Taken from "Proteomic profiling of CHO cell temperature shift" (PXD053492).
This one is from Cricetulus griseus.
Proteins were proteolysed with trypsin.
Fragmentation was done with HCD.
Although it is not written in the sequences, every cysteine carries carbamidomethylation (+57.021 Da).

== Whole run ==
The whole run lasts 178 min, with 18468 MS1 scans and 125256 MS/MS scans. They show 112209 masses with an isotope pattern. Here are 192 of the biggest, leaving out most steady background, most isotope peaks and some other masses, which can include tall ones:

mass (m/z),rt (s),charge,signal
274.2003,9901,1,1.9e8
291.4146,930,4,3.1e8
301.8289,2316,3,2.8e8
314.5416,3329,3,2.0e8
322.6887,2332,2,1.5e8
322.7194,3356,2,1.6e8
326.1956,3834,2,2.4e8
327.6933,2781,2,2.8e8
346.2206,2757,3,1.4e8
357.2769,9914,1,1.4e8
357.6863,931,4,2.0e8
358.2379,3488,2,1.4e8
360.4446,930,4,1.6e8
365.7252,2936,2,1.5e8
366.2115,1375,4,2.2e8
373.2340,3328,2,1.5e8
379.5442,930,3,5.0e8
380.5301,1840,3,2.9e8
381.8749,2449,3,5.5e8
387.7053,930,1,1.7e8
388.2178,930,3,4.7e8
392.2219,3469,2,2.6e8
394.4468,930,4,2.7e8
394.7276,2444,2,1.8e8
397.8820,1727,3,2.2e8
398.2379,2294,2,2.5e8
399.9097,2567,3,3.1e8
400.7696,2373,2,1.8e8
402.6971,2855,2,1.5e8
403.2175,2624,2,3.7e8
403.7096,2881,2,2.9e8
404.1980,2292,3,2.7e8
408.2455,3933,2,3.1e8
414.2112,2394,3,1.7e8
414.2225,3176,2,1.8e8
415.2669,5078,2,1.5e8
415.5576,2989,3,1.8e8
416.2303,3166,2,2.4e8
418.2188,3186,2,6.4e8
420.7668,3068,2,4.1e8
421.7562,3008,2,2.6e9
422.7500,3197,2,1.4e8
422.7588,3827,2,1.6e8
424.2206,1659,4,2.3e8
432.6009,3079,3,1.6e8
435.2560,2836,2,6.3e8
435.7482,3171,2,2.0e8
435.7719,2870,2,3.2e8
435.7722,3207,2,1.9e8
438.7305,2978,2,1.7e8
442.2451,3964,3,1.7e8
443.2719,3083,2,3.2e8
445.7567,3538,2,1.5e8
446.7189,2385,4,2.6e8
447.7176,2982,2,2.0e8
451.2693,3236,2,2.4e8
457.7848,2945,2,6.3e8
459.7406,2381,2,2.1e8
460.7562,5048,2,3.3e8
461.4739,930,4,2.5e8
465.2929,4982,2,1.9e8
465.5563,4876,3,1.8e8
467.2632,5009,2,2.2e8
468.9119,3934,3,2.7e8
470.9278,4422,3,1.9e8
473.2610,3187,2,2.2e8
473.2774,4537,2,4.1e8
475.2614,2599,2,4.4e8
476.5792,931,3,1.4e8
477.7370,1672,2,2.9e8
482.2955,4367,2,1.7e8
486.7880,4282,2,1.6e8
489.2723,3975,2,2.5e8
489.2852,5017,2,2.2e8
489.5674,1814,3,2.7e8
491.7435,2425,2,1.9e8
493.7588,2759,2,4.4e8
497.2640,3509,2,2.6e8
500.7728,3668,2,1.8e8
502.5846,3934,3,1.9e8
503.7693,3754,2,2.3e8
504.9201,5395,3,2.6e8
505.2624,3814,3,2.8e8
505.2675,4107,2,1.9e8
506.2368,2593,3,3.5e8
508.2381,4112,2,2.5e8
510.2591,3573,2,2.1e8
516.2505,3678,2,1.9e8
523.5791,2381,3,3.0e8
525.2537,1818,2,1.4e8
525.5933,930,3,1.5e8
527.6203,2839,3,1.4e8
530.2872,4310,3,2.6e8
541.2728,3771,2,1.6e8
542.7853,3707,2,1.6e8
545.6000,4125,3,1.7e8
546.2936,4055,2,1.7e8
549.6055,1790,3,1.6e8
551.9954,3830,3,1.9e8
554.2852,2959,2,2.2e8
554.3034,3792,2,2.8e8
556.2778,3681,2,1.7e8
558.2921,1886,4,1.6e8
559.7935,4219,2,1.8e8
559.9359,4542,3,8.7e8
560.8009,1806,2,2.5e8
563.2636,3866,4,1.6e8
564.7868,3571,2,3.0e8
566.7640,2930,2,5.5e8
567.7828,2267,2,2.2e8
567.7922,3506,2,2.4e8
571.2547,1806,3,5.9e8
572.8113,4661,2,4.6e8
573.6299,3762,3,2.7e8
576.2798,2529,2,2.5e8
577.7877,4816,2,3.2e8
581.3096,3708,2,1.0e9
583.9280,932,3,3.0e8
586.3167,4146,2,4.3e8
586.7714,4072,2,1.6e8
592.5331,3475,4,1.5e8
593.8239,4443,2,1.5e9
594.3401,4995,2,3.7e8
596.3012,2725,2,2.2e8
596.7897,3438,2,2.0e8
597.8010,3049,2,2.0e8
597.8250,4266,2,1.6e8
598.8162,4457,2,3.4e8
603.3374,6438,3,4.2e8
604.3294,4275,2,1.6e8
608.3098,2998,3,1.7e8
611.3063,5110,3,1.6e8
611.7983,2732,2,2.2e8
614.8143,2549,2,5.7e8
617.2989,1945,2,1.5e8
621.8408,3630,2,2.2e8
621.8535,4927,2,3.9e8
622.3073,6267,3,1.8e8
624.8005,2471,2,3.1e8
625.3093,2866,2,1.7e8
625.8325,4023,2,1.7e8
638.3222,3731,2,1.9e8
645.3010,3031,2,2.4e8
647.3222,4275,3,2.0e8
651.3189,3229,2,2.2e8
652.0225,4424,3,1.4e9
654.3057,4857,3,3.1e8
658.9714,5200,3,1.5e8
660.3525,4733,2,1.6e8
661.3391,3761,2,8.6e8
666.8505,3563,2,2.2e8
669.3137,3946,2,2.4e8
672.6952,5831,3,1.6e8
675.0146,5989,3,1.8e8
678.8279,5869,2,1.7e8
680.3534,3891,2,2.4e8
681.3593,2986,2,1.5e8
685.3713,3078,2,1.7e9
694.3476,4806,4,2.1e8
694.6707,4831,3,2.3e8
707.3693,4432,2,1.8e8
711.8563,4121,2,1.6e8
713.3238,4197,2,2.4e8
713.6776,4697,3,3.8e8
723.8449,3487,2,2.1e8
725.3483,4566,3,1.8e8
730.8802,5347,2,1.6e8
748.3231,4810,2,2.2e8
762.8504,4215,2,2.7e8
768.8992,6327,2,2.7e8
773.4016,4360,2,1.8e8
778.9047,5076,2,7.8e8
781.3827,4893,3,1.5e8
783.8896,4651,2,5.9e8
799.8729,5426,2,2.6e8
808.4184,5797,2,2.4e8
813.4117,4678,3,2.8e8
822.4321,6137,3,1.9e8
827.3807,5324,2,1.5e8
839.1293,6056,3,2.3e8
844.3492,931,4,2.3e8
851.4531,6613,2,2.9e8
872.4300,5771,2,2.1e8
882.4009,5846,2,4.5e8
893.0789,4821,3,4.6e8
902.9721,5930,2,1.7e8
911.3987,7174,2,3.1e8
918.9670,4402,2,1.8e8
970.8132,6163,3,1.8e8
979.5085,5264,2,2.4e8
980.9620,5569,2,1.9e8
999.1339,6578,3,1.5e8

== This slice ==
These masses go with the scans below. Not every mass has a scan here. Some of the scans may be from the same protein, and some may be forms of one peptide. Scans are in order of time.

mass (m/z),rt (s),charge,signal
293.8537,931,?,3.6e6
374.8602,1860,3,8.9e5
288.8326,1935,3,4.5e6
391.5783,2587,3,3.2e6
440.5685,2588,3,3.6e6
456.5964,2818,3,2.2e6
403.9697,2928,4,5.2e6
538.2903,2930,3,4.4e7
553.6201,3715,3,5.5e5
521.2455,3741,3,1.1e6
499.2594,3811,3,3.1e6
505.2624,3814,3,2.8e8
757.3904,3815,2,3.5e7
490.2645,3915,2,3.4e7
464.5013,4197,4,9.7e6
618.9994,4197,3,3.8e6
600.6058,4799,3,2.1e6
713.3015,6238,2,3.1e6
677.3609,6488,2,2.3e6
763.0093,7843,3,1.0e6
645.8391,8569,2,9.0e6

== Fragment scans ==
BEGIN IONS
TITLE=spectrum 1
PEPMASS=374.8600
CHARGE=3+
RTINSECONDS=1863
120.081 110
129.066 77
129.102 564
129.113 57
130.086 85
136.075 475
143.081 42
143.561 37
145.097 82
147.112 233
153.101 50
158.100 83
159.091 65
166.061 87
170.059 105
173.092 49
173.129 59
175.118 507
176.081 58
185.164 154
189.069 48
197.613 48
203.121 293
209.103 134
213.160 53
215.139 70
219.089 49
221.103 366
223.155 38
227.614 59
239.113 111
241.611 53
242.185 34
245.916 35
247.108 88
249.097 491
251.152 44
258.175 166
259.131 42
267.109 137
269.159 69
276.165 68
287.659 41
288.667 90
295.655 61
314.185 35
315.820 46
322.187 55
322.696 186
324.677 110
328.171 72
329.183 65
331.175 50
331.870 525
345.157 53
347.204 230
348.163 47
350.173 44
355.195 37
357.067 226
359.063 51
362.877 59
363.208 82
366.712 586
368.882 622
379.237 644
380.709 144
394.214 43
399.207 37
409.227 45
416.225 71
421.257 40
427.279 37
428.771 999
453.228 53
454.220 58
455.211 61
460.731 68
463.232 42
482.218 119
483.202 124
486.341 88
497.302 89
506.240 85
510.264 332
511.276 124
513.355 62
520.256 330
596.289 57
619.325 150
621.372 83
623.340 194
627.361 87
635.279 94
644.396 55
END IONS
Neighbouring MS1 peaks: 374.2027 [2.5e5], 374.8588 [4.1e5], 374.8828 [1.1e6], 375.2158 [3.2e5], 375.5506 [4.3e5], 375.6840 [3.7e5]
Interpretation: QYAHIYATR
ID confidence: 99%
Competing matches: none
Protein: DNA polymerase delta subunit 2 (Pold2, A0A9J7EZU6)
Ions assigned: {"imm. R": 129.113, "imm. Y": 136.075, "y1+": 175.118, "b4-H2O++": 241.611, "y2+": 276.165, "b3-H2O+": 345.157, "y3+": 347.204, "y6++": 380.709, "y7++": 416.225, "b4-H2O+": 482.218, "y4+": 510.264}

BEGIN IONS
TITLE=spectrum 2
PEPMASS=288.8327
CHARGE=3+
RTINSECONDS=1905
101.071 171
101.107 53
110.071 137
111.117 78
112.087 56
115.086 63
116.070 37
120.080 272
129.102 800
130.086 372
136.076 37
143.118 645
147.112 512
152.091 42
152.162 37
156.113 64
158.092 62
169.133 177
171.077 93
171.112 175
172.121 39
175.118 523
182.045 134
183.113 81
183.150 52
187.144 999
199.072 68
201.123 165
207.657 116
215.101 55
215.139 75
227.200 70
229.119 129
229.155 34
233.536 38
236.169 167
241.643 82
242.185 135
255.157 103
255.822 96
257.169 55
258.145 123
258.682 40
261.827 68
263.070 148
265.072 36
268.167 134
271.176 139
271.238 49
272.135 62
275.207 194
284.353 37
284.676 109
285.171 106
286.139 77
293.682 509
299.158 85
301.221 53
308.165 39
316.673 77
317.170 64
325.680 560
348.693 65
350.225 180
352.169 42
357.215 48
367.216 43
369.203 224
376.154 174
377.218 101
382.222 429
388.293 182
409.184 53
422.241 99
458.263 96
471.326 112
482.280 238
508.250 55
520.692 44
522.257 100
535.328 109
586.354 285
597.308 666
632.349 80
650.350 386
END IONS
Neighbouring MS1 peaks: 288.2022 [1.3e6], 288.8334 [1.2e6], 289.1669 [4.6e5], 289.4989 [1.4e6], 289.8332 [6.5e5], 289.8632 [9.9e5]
Interpretation: TLDM[Oxidation]IKK
ID confidence: 99%
Competing matches: none
Protein: Endoplasmin (Hsp90b1, G3HQM6)
Ions assigned: {"imm. K": 101.107, "y1-H2O+": 129.102, "y1-NH3+": 130.086, "y1+": 147.112, "a2+": 187.144, "b2+": 215.139, "y4-CH4SO++": 236.169, "y4++": 268.167, "y2+": 275.207, "y5-CH4SO++": 293.682, "y5-H2O++": 316.673, "y5-NH3++": 317.170, "y5++": 325.680, "y6-CH4SO++": 350.225, "internal LDM[Oxidation]": 376.154, "y6++": 382.222, "y3+": 388.293, "y4-CH4SO+": 471.326, "y4+": 535.328, "y5-CH4SO+": 586.354, "y5+": 650.350}

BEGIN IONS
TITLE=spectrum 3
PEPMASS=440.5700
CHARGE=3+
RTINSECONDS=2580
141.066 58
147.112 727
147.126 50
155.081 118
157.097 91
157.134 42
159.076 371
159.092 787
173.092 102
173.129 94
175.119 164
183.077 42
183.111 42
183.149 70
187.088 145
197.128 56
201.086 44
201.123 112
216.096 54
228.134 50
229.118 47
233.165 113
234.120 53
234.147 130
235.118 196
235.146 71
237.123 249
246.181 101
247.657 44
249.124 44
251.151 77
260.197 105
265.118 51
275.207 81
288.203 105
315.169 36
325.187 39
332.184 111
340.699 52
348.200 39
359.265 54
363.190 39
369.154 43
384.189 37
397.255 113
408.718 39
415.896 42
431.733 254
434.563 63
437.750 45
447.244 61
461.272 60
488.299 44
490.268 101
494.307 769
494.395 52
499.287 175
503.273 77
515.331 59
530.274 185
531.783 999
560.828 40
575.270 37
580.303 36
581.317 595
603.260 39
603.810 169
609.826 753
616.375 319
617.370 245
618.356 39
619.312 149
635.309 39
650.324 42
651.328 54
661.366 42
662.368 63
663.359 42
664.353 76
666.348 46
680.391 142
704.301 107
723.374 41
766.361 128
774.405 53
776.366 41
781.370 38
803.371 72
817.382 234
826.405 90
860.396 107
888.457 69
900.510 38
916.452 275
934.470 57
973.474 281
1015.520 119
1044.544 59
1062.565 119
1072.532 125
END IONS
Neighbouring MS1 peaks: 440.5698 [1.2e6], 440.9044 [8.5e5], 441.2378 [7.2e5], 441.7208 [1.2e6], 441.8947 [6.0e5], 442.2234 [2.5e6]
Interpretation: TGVGMTREELVK
ID confidence: 99%
Competing matches: none
Protein: Endoplasmin (Hsp90b1, G3HQM6)
Ions assigned: {"b2-H2O+": 141.066, "y1+": 147.112, "b2+": 159.076, "y2+": 246.181, "b4+": 315.169, "y3+": 359.265, "precursor-H2O+++": 434.563, "y7++": 437.750, "y8++": 503.273, "y9++": 531.783, "y10++": 581.317, "y11++": 609.826, "y9-H2O+": 1044.544, "y9+": 1062.565}

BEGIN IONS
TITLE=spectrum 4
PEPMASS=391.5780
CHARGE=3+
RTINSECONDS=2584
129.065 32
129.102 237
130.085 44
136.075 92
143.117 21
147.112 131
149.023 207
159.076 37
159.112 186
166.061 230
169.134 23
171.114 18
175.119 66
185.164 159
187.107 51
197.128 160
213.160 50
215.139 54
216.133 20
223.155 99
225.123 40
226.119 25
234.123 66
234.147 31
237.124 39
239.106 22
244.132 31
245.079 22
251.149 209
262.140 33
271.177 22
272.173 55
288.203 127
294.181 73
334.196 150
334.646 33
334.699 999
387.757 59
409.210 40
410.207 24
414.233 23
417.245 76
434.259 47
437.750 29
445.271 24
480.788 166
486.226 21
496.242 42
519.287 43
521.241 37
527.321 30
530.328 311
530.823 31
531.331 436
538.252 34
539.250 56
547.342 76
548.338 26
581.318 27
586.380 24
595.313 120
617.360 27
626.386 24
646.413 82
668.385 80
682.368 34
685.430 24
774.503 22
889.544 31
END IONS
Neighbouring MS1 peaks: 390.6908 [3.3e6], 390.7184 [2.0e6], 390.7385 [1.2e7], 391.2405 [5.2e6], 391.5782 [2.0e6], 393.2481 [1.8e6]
Interpretation: LVADKVIVTSK
ID confidence: 99%
Competing matches: none
Protein: Endoplasmin (Hsp90b1, G3HQM6)
Ions assigned: {"y1-H2O+": 129.102, "y1-NH3+": 130.085, "y1+": 147.112, "a2+": 185.164, "b2+": 213.160, "y2-H2O+": 216.133, "y2+": 234.147, "y7++": 387.757, "internal VADK": 414.233, "y4+": 434.259, "y8++": 445.271, "y9++": 480.788, "b5+": 527.321, "y10++": 530.328, "y5+": 547.342, "b6+": 626.386, "y6+": 646.413, "y7+": 774.503, "y8+": 889.544}

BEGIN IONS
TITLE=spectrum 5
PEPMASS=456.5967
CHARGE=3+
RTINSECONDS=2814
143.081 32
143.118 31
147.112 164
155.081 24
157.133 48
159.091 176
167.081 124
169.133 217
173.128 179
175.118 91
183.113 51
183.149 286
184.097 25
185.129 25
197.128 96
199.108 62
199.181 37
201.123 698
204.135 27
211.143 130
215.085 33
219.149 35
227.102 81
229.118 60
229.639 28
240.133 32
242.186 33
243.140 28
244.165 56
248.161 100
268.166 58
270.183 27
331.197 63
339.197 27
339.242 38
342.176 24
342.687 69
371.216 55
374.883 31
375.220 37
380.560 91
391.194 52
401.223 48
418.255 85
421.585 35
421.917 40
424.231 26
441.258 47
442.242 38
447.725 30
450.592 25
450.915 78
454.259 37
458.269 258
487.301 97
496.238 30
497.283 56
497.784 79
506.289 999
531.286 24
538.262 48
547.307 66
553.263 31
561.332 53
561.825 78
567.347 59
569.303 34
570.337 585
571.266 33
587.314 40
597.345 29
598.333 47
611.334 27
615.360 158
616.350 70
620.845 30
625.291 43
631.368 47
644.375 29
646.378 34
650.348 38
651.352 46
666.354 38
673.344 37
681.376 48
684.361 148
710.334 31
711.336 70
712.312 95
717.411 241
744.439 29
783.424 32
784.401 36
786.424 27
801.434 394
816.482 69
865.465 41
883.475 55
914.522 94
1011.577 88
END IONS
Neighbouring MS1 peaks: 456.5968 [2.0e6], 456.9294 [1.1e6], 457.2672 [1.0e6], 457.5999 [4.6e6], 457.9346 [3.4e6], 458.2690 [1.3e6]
Interpretation: DIKPIWQRPSK
ID confidence: 99%
Competing matches: none
Protein: Endoplasmin (Hsp90b1, G3HQM6)
Ions assigned: {"y1+": 147.112, "imm. W": 159.091, "internal PI-CO": 183.149, "a2+": 201.123, "internal PI": 211.143, "b2+": 229.118, "internal IK": 242.186, "y3+": 331.197, "b3-H2O+": 339.197, "y9+++": 380.560, "y6++": 401.223, "y10+++": 418.255, "precursor-H2O+++": 450.592, "precursor-NH3+++": 450.915, "b4+": 454.259, "y4+": 487.301, "y8-H2O++": 497.283, "y8-NH3++": 497.784, "y8++": 506.289, "y9-H2O++": 561.332, "y9-NH3++": 561.825, "b5+": 567.347, "y9++": 570.337, "y5-H2O+": 597.345, "y5-NH3+": 598.333, "b10++": 611.334, "y5+": 615.360, "y6-H2O+": 783.424, "y6-NH3+": 784.401, "y6+": 801.434, "y7+": 914.522, "y8+": 1011.577}

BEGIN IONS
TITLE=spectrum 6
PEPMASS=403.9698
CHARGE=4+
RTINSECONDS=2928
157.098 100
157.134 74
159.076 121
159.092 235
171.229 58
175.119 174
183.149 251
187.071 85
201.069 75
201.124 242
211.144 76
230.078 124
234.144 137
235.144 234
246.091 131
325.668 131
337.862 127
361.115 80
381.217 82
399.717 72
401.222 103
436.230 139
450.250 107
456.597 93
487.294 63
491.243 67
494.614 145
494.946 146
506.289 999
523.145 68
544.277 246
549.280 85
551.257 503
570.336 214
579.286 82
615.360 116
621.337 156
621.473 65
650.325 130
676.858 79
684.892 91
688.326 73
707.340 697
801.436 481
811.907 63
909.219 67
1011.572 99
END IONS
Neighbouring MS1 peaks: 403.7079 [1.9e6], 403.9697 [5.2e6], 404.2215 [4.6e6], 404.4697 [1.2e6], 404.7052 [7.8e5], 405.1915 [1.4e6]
Compared with scan 5, the neutral mass is about 245.08 Da heavier. The peaks in common include that scan's y4+, y5+, y6+, y6++, y8+, y8++ and y9++.
Interpretation: MNDIKPIWQRPSK
ID confidence: 99%
Competing matches: none
Protein: Endoplasmin (Hsp90b1, G3HQM6)
Ions assigned: {"y3-H2O++": 157.098, "imm. W": 159.092, "internal PI-CO": 183.149, "internal PI": 211.144, "internal ND": 230.078, "y2+": 234.144, "y4-H2O++": 235.144, "b2+": 246.091, "y8+++": 337.862, "b3+": 361.115, "precursor-NH3++++": 399.717, "y6++": 401.222, "y11+++": 456.597, "y4+": 487.294, "b8-NH3++": 491.243, "y12+++": 494.614, "y12+++ isotope": 494.946, "y8++": 506.289, "y9++": 570.336, "y5+": 615.360, "y6+": 801.436, "y8+": 1011.572}

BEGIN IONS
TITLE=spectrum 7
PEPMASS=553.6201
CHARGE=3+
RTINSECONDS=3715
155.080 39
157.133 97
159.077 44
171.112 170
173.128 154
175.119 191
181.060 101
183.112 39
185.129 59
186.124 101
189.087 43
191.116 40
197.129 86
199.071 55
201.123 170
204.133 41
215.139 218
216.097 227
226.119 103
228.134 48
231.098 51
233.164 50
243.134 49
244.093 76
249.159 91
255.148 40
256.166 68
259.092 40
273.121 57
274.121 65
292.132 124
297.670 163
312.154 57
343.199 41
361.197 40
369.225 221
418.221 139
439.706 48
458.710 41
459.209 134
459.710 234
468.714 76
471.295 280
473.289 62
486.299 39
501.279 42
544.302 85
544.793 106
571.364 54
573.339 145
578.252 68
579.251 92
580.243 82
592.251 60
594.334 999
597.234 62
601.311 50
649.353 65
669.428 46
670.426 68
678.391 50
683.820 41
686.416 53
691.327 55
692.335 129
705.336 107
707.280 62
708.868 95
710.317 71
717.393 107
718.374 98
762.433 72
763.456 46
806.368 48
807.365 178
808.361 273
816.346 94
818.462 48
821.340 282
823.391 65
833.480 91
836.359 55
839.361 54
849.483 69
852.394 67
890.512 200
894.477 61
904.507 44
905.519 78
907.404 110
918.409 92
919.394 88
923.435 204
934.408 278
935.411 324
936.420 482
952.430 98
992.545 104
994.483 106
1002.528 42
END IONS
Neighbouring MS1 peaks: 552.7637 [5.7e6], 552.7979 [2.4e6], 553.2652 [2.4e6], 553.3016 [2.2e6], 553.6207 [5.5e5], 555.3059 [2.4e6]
Interpretation: EISEEHNLIPQPPR
ID confidence: 99%
Competing matches: none
Protein: DNA polymerase delta subunit 2 (Pold2, A0A9J7EZU6)
Ions assigned: {"y1+": 175.119, "a2+": 215.139, "b2+": 243.134, "y2-NH3+": 255.148, "y5++": 297.670, "b3-H2O+": 312.154, "y3+": 369.225, "b4+": 459.209, "y5+": 594.334, "y12++": 708.868, "b7-H2O+": 821.340, "b7+": 839.361, "b8-NH3+": 935.411, "b8+": 952.430}
Probably co-isolated: IAAFLQCER (2+, m/z 554.28): b2+ 185.129, b3+ 256.166, y4+ 592.251, y5+ 705.336, y7+ 923.435, y8+ 994.483

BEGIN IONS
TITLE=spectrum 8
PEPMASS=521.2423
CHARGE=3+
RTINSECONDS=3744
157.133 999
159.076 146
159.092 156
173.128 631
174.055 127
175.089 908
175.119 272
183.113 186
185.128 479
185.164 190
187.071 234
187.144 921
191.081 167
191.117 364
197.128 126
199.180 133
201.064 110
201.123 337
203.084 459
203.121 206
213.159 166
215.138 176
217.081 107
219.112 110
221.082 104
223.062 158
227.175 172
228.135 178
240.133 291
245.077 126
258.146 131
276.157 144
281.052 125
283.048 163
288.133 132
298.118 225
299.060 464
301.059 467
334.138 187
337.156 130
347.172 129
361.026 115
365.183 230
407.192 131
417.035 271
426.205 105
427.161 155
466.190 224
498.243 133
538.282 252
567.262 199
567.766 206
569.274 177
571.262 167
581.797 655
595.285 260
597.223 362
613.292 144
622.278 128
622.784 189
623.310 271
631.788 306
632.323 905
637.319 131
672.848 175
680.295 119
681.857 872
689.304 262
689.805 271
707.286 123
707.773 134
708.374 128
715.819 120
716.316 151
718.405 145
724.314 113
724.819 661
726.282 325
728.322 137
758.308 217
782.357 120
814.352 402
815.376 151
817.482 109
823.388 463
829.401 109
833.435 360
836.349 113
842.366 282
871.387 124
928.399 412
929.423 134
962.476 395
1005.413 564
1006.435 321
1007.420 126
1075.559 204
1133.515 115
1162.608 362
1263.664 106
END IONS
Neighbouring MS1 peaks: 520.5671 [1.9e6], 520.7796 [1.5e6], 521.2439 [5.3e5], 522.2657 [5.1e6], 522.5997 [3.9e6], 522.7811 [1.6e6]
Interpretation: IADEKYNDTFW[Dioxidation]K
ID confidence: 90%
Competing matches: none
Protein: Endoplasmin (Hsp90b1, G3HQM6)
Ions assigned: {"a2+": 157.133, "imm. W": 159.092, "b2+": 185.128, "y2-H2O+": 347.172, "y2+": 365.183, "y8++": 567.262, "y8++ isotope": 567.766, "y4-H2O+": 595.285, "y4+": 613.292, "y9-H2O++": 622.784, "y9++": 631.788, "y10-H2O++": 680.295, "y10++": 689.304, "y10++ isotope": 689.805, "y11-H2O++": 715.819, "y11-NH3++": 716.316, "y11++": 724.819, "y5+": 728.322, "y6+": 842.366, "y7+": 1005.413, "y8+": 1133.515}

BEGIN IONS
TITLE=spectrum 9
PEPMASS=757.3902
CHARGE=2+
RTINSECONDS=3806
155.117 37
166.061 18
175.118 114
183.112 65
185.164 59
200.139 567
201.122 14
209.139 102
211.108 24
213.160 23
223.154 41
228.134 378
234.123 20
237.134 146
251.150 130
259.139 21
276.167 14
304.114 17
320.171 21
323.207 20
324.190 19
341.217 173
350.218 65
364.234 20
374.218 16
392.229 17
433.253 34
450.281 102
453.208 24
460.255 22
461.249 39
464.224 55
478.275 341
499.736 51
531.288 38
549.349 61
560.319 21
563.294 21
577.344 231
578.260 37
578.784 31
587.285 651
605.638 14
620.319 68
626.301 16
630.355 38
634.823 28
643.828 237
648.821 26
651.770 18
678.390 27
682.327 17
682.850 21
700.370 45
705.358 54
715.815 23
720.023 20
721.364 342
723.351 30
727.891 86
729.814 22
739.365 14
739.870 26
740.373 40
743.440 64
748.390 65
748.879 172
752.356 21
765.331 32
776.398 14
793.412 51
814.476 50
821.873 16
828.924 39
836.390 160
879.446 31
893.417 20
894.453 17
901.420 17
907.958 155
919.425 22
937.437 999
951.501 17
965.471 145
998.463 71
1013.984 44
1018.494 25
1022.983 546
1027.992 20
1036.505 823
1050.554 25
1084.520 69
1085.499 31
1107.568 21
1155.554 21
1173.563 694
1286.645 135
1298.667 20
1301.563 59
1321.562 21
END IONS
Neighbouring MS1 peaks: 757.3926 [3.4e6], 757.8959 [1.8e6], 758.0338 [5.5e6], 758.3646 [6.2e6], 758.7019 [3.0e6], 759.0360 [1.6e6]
Interpretation: NLLHVTDTGVGMTR
ID confidence: 99%
Competing matches: none
Protein: Endoplasmin (Hsp90b1, G3HQM6)
Ions assigned: {"y1+": 175.118, "internal VT-H2O": 183.112, "a2+": 200.139, "internal VT": 201.122, "internal HV-CO": 209.139, "b2-NH3+": 211.108, "internal LH-CO": 223.154, "b2+": 228.134, "internal HV": 237.134, "internal LH": 251.150, "y2-NH3+": 259.139, "y2+": 276.167, "b3-H2O+": 323.207, "b3-NH3+": 324.190, "b3+": 341.217, "internal LHV": 350.218, "internal LLH": 364.234, "a4+": 450.281, "internal HVTD": 453.208, "b4-NH3+": 461.249, "y4+": 464.224, "b4+": 478.275, "a5+": 549.349, "b5-NH3+": 560.319, "y5+": 563.294, "b5+": 577.344, "y11++": 587.285, "y6+": 620.319, "y12-H2O++": 634.823, "y12++": 643.828, "b6+": 678.390, "y13++": 700.370, "y7+": 721.364, "precursor-H2O++": 748.390, "precursor-NH3++": 748.879, "b7-NH3+": 776.398, "b7+": 793.412, "y8+": 836.390, "y9-H2O+": 919.425, "y9+": 937.437, "y10-H2O+": 1018.494, "y10+": 1036.505, "b10+": 1050.554, "b11+": 1107.568, "y11-H2O+": 1155.554, "y11+": 1173.563, "y12+": 1286.645}
Probably co-isolated: NIDDGTSDRPYSHALVAGIDR (3+, m/z 758.03): y5+ 531.288, y6+ 630.355, y7+ 743.440, y8+ 814.476, b12+ 1321.562

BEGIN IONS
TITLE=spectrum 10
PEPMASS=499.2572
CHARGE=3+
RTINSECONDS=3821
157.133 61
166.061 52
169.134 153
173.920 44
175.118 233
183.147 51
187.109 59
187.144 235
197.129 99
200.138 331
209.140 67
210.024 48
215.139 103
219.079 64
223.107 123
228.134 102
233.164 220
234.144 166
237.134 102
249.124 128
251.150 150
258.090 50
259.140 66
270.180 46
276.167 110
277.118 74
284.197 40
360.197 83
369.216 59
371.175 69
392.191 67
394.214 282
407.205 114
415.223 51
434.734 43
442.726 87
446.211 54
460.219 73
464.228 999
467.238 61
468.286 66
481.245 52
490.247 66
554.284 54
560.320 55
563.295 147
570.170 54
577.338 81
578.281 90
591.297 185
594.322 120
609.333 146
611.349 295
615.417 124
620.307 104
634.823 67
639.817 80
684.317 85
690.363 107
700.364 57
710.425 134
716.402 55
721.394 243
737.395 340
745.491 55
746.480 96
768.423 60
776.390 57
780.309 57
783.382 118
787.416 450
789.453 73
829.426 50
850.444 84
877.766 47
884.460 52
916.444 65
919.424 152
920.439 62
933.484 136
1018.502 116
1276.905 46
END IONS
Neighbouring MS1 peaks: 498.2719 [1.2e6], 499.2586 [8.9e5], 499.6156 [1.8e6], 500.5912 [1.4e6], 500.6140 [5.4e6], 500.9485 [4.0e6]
Relative to scan 9, the neutral mass is about 18.02 Da lighter. Recurring here: that scan's b2+, b5+, y1+, y2+, y4+, y5+ and y6+. Shifted by that mass, divided by the ion's charge: scan 9's y9+ to 919.424, y10+ to 1018.502, y11++ to 578.281, y12++ to 634.823.
Interpretation: NLLHVTDT[Dehydrated]GVGMTR
ID confidence: 60%
Competing matches: NLLHVT[Dehydrated]DTGVGMTR - 15%; NLLHVTD[Dehydrated]TGVGMTR - 15%
Too few site-determining ions to place the modification firmly.
Protein: Endoplasmin (Hsp90b1, G3HQM6)
Ions assigned (top candidate): {"y1+": 175.118, "a2+": 200.138, "b2+": 228.134, "y2-NH3+": 259.140, "y2+": 276.167, "y3+": 407.205, "y4-H2O+": 446.211, "y9++": 460.219, "y4+": 464.228, "b9++": 467.238, "b5-NH3+": 560.320, "y5+": 563.295, "b5+": 577.338, "y11++": 578.281, "y6+": 620.307, "y12++": 634.823, "b7-NH3+": 776.390, "b9-NH3+": 916.444, "y9+": 919.424, "b9+": 933.484, "y10+": 1018.502}

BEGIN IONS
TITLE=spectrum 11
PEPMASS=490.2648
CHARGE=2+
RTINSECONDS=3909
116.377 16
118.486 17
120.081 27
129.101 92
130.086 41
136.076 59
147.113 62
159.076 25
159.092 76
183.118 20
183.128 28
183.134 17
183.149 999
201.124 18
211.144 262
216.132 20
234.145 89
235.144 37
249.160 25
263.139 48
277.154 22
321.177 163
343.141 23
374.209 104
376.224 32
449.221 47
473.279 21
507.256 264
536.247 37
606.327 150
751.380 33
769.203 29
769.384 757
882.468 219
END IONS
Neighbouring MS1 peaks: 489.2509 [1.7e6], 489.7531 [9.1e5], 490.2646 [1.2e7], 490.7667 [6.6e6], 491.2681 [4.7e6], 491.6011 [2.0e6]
Interpretation: PIYVWSSK
ID confidence: 99%
Competing matches: none
Protein: Endoplasmin (Hsp90b1, G3HQM6)
Ions assigned: {"y1-H2O+": 129.101, "y1-NH3+": 130.086, "imm. Y": 136.076, "y1+": 147.113, "imm. W": 159.092, "a2+": 183.149, "b2+": 211.144, "y2-H2O+": 216.132, "y2+": 234.145, "internal YV-CO": 235.144, "internal IY-CO": 249.160, "internal YV": 263.139, "internal IY": 277.154, "y3+": 321.177, "b3+": 374.209, "internal IYV": 376.224, "internal YVW": 449.221, "b4+": 473.279, "y4+": 507.256, "internal YVWS": 536.247, "y5+": 606.327, "y6-H2O+": 751.380, "y6+": 769.384, "y7+": 882.468}

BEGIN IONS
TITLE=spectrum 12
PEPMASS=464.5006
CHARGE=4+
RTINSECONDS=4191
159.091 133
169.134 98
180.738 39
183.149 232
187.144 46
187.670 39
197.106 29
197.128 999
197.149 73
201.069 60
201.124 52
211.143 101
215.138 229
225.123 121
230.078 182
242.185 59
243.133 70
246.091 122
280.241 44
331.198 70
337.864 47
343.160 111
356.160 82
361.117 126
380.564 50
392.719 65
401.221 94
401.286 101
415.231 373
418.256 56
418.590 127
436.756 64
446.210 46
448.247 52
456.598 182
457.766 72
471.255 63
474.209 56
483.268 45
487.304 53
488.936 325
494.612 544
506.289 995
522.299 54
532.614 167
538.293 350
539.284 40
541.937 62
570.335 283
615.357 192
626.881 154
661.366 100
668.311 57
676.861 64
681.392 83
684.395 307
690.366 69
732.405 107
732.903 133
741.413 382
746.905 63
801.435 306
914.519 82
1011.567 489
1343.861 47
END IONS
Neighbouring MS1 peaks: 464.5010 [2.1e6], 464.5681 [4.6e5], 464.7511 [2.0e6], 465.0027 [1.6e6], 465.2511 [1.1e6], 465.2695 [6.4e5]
Relative to scan 6, this peptide measures about 242.12 Da heavier. The peaks in common include scan 6's y6+, y6++, y8+, y8++, y8+++, y9++, y11+++ and y12+++.
Interpretation: ELMNDIKPIWQRPSK
ID confidence: 99%
Competing matches: none
Protein: Endoplasmin (Hsp90b1, G3HQM6)
Ions assigned: {"imm. W": 159.091, "internal PI-CO": 183.149, "internal PI": 211.143, "a2+": 215.138, "b2-H2O+": 225.123, "internal ND": 230.078, "internal IK": 242.185, "b2+": 243.133, "internal MN": 246.091, "y3+": 331.198, "y8+++": 337.864, "internal NDI": 343.160, "b3-H2O+": 356.160, "internal MND": 361.117, "y9+++": 380.564, "y6++": 401.221, "y10+++": 418.256, "y11+++": 456.598, "y7++": 457.766, "internal NDIK": 471.255, "y4+": 487.304, "y12+++": 494.612, "y8++": 506.289, "y13+++": 538.293, "y9++": 570.335, "y5+": 615.357, "y10++": 626.881, "y11++": 684.395, "y12-H2O++": 732.405, "y12-NH3++": 732.903, "y12++": 741.413, "y6+": 801.435, "y7+": 914.519, "y8+": 1011.567}

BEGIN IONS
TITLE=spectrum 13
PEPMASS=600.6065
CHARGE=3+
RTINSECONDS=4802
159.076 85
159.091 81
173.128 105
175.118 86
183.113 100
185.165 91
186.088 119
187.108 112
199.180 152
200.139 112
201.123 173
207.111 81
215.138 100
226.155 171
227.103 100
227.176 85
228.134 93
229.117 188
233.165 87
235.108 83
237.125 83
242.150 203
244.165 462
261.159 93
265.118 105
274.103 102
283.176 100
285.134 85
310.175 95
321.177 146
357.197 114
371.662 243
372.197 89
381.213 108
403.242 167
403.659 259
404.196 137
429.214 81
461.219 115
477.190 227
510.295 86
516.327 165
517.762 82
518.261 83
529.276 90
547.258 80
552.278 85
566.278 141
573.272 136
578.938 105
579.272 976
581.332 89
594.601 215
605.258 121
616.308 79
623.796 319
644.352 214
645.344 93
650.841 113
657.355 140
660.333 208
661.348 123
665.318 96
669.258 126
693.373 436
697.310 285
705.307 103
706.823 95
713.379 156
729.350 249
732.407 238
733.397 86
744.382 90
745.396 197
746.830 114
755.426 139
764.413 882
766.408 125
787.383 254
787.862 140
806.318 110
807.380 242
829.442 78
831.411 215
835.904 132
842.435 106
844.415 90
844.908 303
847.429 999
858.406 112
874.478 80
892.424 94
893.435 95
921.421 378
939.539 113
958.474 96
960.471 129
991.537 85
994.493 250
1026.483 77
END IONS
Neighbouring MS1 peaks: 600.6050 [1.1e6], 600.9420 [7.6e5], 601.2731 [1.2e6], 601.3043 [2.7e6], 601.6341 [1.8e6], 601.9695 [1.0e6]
Interpretation: RVFITDDFHDM[Oxidation]M[Dioxidation]PK
ID confidence: 90%
Competing matches: none
Protein: Endoplasmin (Hsp90b1, G3HQM6)
Ions assigned: {"y2-H2O+": 226.155, "y2+": 244.165, "y6-CH4SO++": 371.662, "b3+": 403.242, "y6++": 403.659, "y7++": 477.190, "b4+": 516.327, "b9++": 566.278, "precursor-CH4SO+++": 579.272, "precursor-H2O+++": 594.601, "y5-CH4SO+": 605.258, "b10++": 623.796, "y5+": 669.258, "b11++": 697.310, "b6+": 732.407, "y6+": 806.318, "b7+": 847.429, "b8+": 994.493}

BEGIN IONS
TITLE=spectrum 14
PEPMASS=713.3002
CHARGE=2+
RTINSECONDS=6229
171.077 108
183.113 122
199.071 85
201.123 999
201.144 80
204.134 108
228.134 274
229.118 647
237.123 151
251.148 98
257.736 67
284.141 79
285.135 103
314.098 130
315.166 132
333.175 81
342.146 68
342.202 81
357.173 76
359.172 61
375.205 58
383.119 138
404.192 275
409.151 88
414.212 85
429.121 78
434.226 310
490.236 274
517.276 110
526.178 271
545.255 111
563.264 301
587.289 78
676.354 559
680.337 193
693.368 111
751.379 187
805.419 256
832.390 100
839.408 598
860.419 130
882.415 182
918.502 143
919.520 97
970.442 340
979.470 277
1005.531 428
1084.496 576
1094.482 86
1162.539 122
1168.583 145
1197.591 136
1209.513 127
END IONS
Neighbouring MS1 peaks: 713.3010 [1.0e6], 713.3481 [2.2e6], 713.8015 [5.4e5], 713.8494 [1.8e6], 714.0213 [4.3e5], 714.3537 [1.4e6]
Interpretation: ESDDPMAYIHFT
ID confidence: 99%
Competing matches: none
Protein: Endoplasmin (Hsp90b1, G3HQM6)
Ions assigned: {"b2-H2O+": 199.071, "b3-H2O+": 314.098, "y3+": 404.192, "internal YIH": 414.212, "b4-H2O+": 429.121, "y8++": 490.236, "y4+": 517.276, "b5-H2O+": 526.178, "y5+": 680.337, "y6+": 751.379, "y7+": 882.415, "y8+": 979.470, "y9+": 1094.482, "y10+": 1209.513}

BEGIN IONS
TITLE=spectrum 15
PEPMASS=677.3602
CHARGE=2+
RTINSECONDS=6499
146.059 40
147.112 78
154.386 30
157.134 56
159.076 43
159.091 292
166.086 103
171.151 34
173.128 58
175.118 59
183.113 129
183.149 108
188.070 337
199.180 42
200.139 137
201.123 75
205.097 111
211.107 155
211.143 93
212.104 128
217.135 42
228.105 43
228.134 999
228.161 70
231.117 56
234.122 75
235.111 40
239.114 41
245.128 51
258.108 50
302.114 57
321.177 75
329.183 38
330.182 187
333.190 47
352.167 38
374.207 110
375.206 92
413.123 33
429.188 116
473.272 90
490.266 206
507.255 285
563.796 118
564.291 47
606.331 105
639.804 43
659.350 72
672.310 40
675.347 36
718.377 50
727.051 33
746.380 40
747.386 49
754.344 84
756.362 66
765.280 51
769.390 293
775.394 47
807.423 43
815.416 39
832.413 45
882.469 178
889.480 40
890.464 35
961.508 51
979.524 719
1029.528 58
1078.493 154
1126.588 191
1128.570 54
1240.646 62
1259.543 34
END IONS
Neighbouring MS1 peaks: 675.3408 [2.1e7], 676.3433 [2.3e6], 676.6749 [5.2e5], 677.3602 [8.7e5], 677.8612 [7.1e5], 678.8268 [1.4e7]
Against scan 11, this peptide measures about 374.19 Da heavier. Recurring here: scan 11's y1+, y3+, y4+, y5+, y6+ and y7+.
Interpretation: INFPIYVWSSK
ID confidence: 99%
Competing matches: none
Protein: Endoplasmin (Hsp90b1, G3HQM6)
Ions assigned: {"y1+": 147.112, "imm. W": 159.091, "internal PI-CO": 183.149, "a2+": 200.139, "b2-NH3+": 211.107, "internal PI": 211.143, "internal FP-CO": 217.135, "b2+": 228.134, "internal FP": 245.128, "y3+": 321.177, "internal PIY": 374.207, "b3+": 375.206, "internal PIYV": 473.272, "y8++": 490.266, "y4+": 507.255, "y9++": 563.796, "y5+": 606.331, "internal PIYVW": 659.350, "y6+": 769.390, "y7+": 882.469, "y8-H2O+": 961.508, "y8+": 979.524, "y9+": 1126.588, "y10+": 1240.646}

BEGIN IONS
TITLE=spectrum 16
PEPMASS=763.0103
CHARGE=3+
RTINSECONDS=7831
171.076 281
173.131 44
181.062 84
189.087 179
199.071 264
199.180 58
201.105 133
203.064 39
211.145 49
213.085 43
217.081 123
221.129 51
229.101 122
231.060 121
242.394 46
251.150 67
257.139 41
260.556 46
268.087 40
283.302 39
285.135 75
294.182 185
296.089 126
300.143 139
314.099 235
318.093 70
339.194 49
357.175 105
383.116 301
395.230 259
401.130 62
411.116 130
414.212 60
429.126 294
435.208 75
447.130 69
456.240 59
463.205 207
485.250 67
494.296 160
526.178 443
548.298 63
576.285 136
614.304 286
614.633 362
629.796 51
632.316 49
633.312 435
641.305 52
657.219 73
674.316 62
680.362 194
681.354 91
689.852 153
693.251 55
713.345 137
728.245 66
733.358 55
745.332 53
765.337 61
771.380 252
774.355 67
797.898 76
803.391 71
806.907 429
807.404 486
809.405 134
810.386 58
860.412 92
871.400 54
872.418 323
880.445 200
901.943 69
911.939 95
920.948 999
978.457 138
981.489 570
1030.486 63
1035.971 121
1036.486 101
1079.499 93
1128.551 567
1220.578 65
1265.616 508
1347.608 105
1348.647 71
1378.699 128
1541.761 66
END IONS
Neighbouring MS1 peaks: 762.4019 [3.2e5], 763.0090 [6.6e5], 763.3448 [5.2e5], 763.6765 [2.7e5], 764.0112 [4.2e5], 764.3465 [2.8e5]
Relative to scan 14, this peptide measures about 861.42 Da heavier. Shifted by that mass, divided by the ion's charge: that scan's y3+ to 1265.616 (y11+ here), y4+ to 1378.699 (y12+ here), y5+ to 1541.761 (y13+ here), y8++ to 920.948 (y16++ here).
Interpretation: ESDDPMAYIHFTAEGEVTFK
ID confidence: 99%
Competing matches: none
Protein: Endoplasmin (Hsp90b1, G3HQM6)
Ions assigned: {"a2+": 189.087, "b2-H2O+": 199.071, "internal PM-CO": 201.105, "internal SD": 203.064, "internal DP": 213.085, "b2+": 217.081, "internal PM": 229.101, "internal DD": 231.060, "internal IH": 251.150, "internal HF-CO": 257.139, "internal HF": 285.135, "y2+": 294.182, "b3-H2O+": 314.099, "internal SDD": 318.093, "y3+": 395.230, "internal YIH": 414.212, "b4-H2O+": 429.126, "b4+": 447.130, "internal AYIH": 485.250, "y4+": 494.296, "b5-H2O+": 526.178, "internal PMAYI": 576.285, "y11++": 633.312, "b6-H2O+": 657.219, "y6+": 680.362, "y12++": 689.852, "internal PMAYIH": 713.345, "b7-H2O+": 728.245, "y13++": 771.380, "y14-H2O++": 797.898, "y14++": 806.907, "y14++ isotope": 807.404, "y7+": 809.405, "y15++": 872.418, "y8+": 880.445, "y16-H2O++": 911.939, "y16++": 920.948, "y17++": 978.457, "y9+": 981.489, "y18++": 1035.971, "y19++": 1079.499, "y10+": 1128.551, "y11+": 1265.616, "y12+": 1378.699, "y13+": 1541.761}

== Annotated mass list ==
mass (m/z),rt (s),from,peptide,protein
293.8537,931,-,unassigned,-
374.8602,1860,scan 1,QYAHIYATR,Pold2
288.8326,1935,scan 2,TLDM[Oxidation]IKK,Hsp90b1
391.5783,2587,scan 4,LVADKVIVTSK,Hsp90b1
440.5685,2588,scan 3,TGVGMTREELVK,Hsp90b1
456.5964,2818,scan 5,DIKPIWQRPSK,Hsp90b1
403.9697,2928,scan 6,MNDIKPIWQRPSK,Hsp90b1
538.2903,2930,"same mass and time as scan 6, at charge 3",MNDIKPIWQRPSK,Hsp90b1
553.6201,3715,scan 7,EISEEHNLIPQPPR,Pold2
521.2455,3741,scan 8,IADEKYNDTFW[Dioxidation]K,Hsp90b1
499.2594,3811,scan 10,NLLHVTDT[Dehydrated]GVGMTR (site uncertain),Hsp90b1
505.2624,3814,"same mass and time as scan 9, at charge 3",NLLHVTDTGVGMTR,Hsp90b1
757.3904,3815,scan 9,NLLHVTDTGVGMTR,Hsp90b1
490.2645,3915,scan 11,PIYVWSSK,Hsp90b1
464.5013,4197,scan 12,ELMNDIKPIWQRPSK,Hsp90b1
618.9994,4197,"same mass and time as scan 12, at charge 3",ELMNDIKPIWQRPSK,Hsp90b1
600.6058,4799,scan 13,RVFITDDFHDM[Oxidation]M[Dioxidation]PK,Hsp90b1
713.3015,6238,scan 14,ESDDPMAYIHFT,Hsp90b1
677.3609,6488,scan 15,INFPIYVWSSK,Hsp90b1
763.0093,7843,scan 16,ESDDPMAYIHFTAEGEVTFK,Hsp90b1
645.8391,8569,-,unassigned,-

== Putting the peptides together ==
- Scans 1 and 7: 2 peptides of DNA polymerase delta subunit 2 (Pold2, A0A9J7EZU6). These scans cover residues 68-76 and 129-142 of its 488 residues.
- Scans 2, 3, 4, 5, 6, 8, 9, 10, 11, 12, 13, 14, 15 and 16: 13 peptides of Endoplasmin (Hsp90b1, G3HQM6). These scans cover residues 143-161, 204-214, 275-285, 334-348, 365-384, 415-428 and 468-486 of its 803 residues.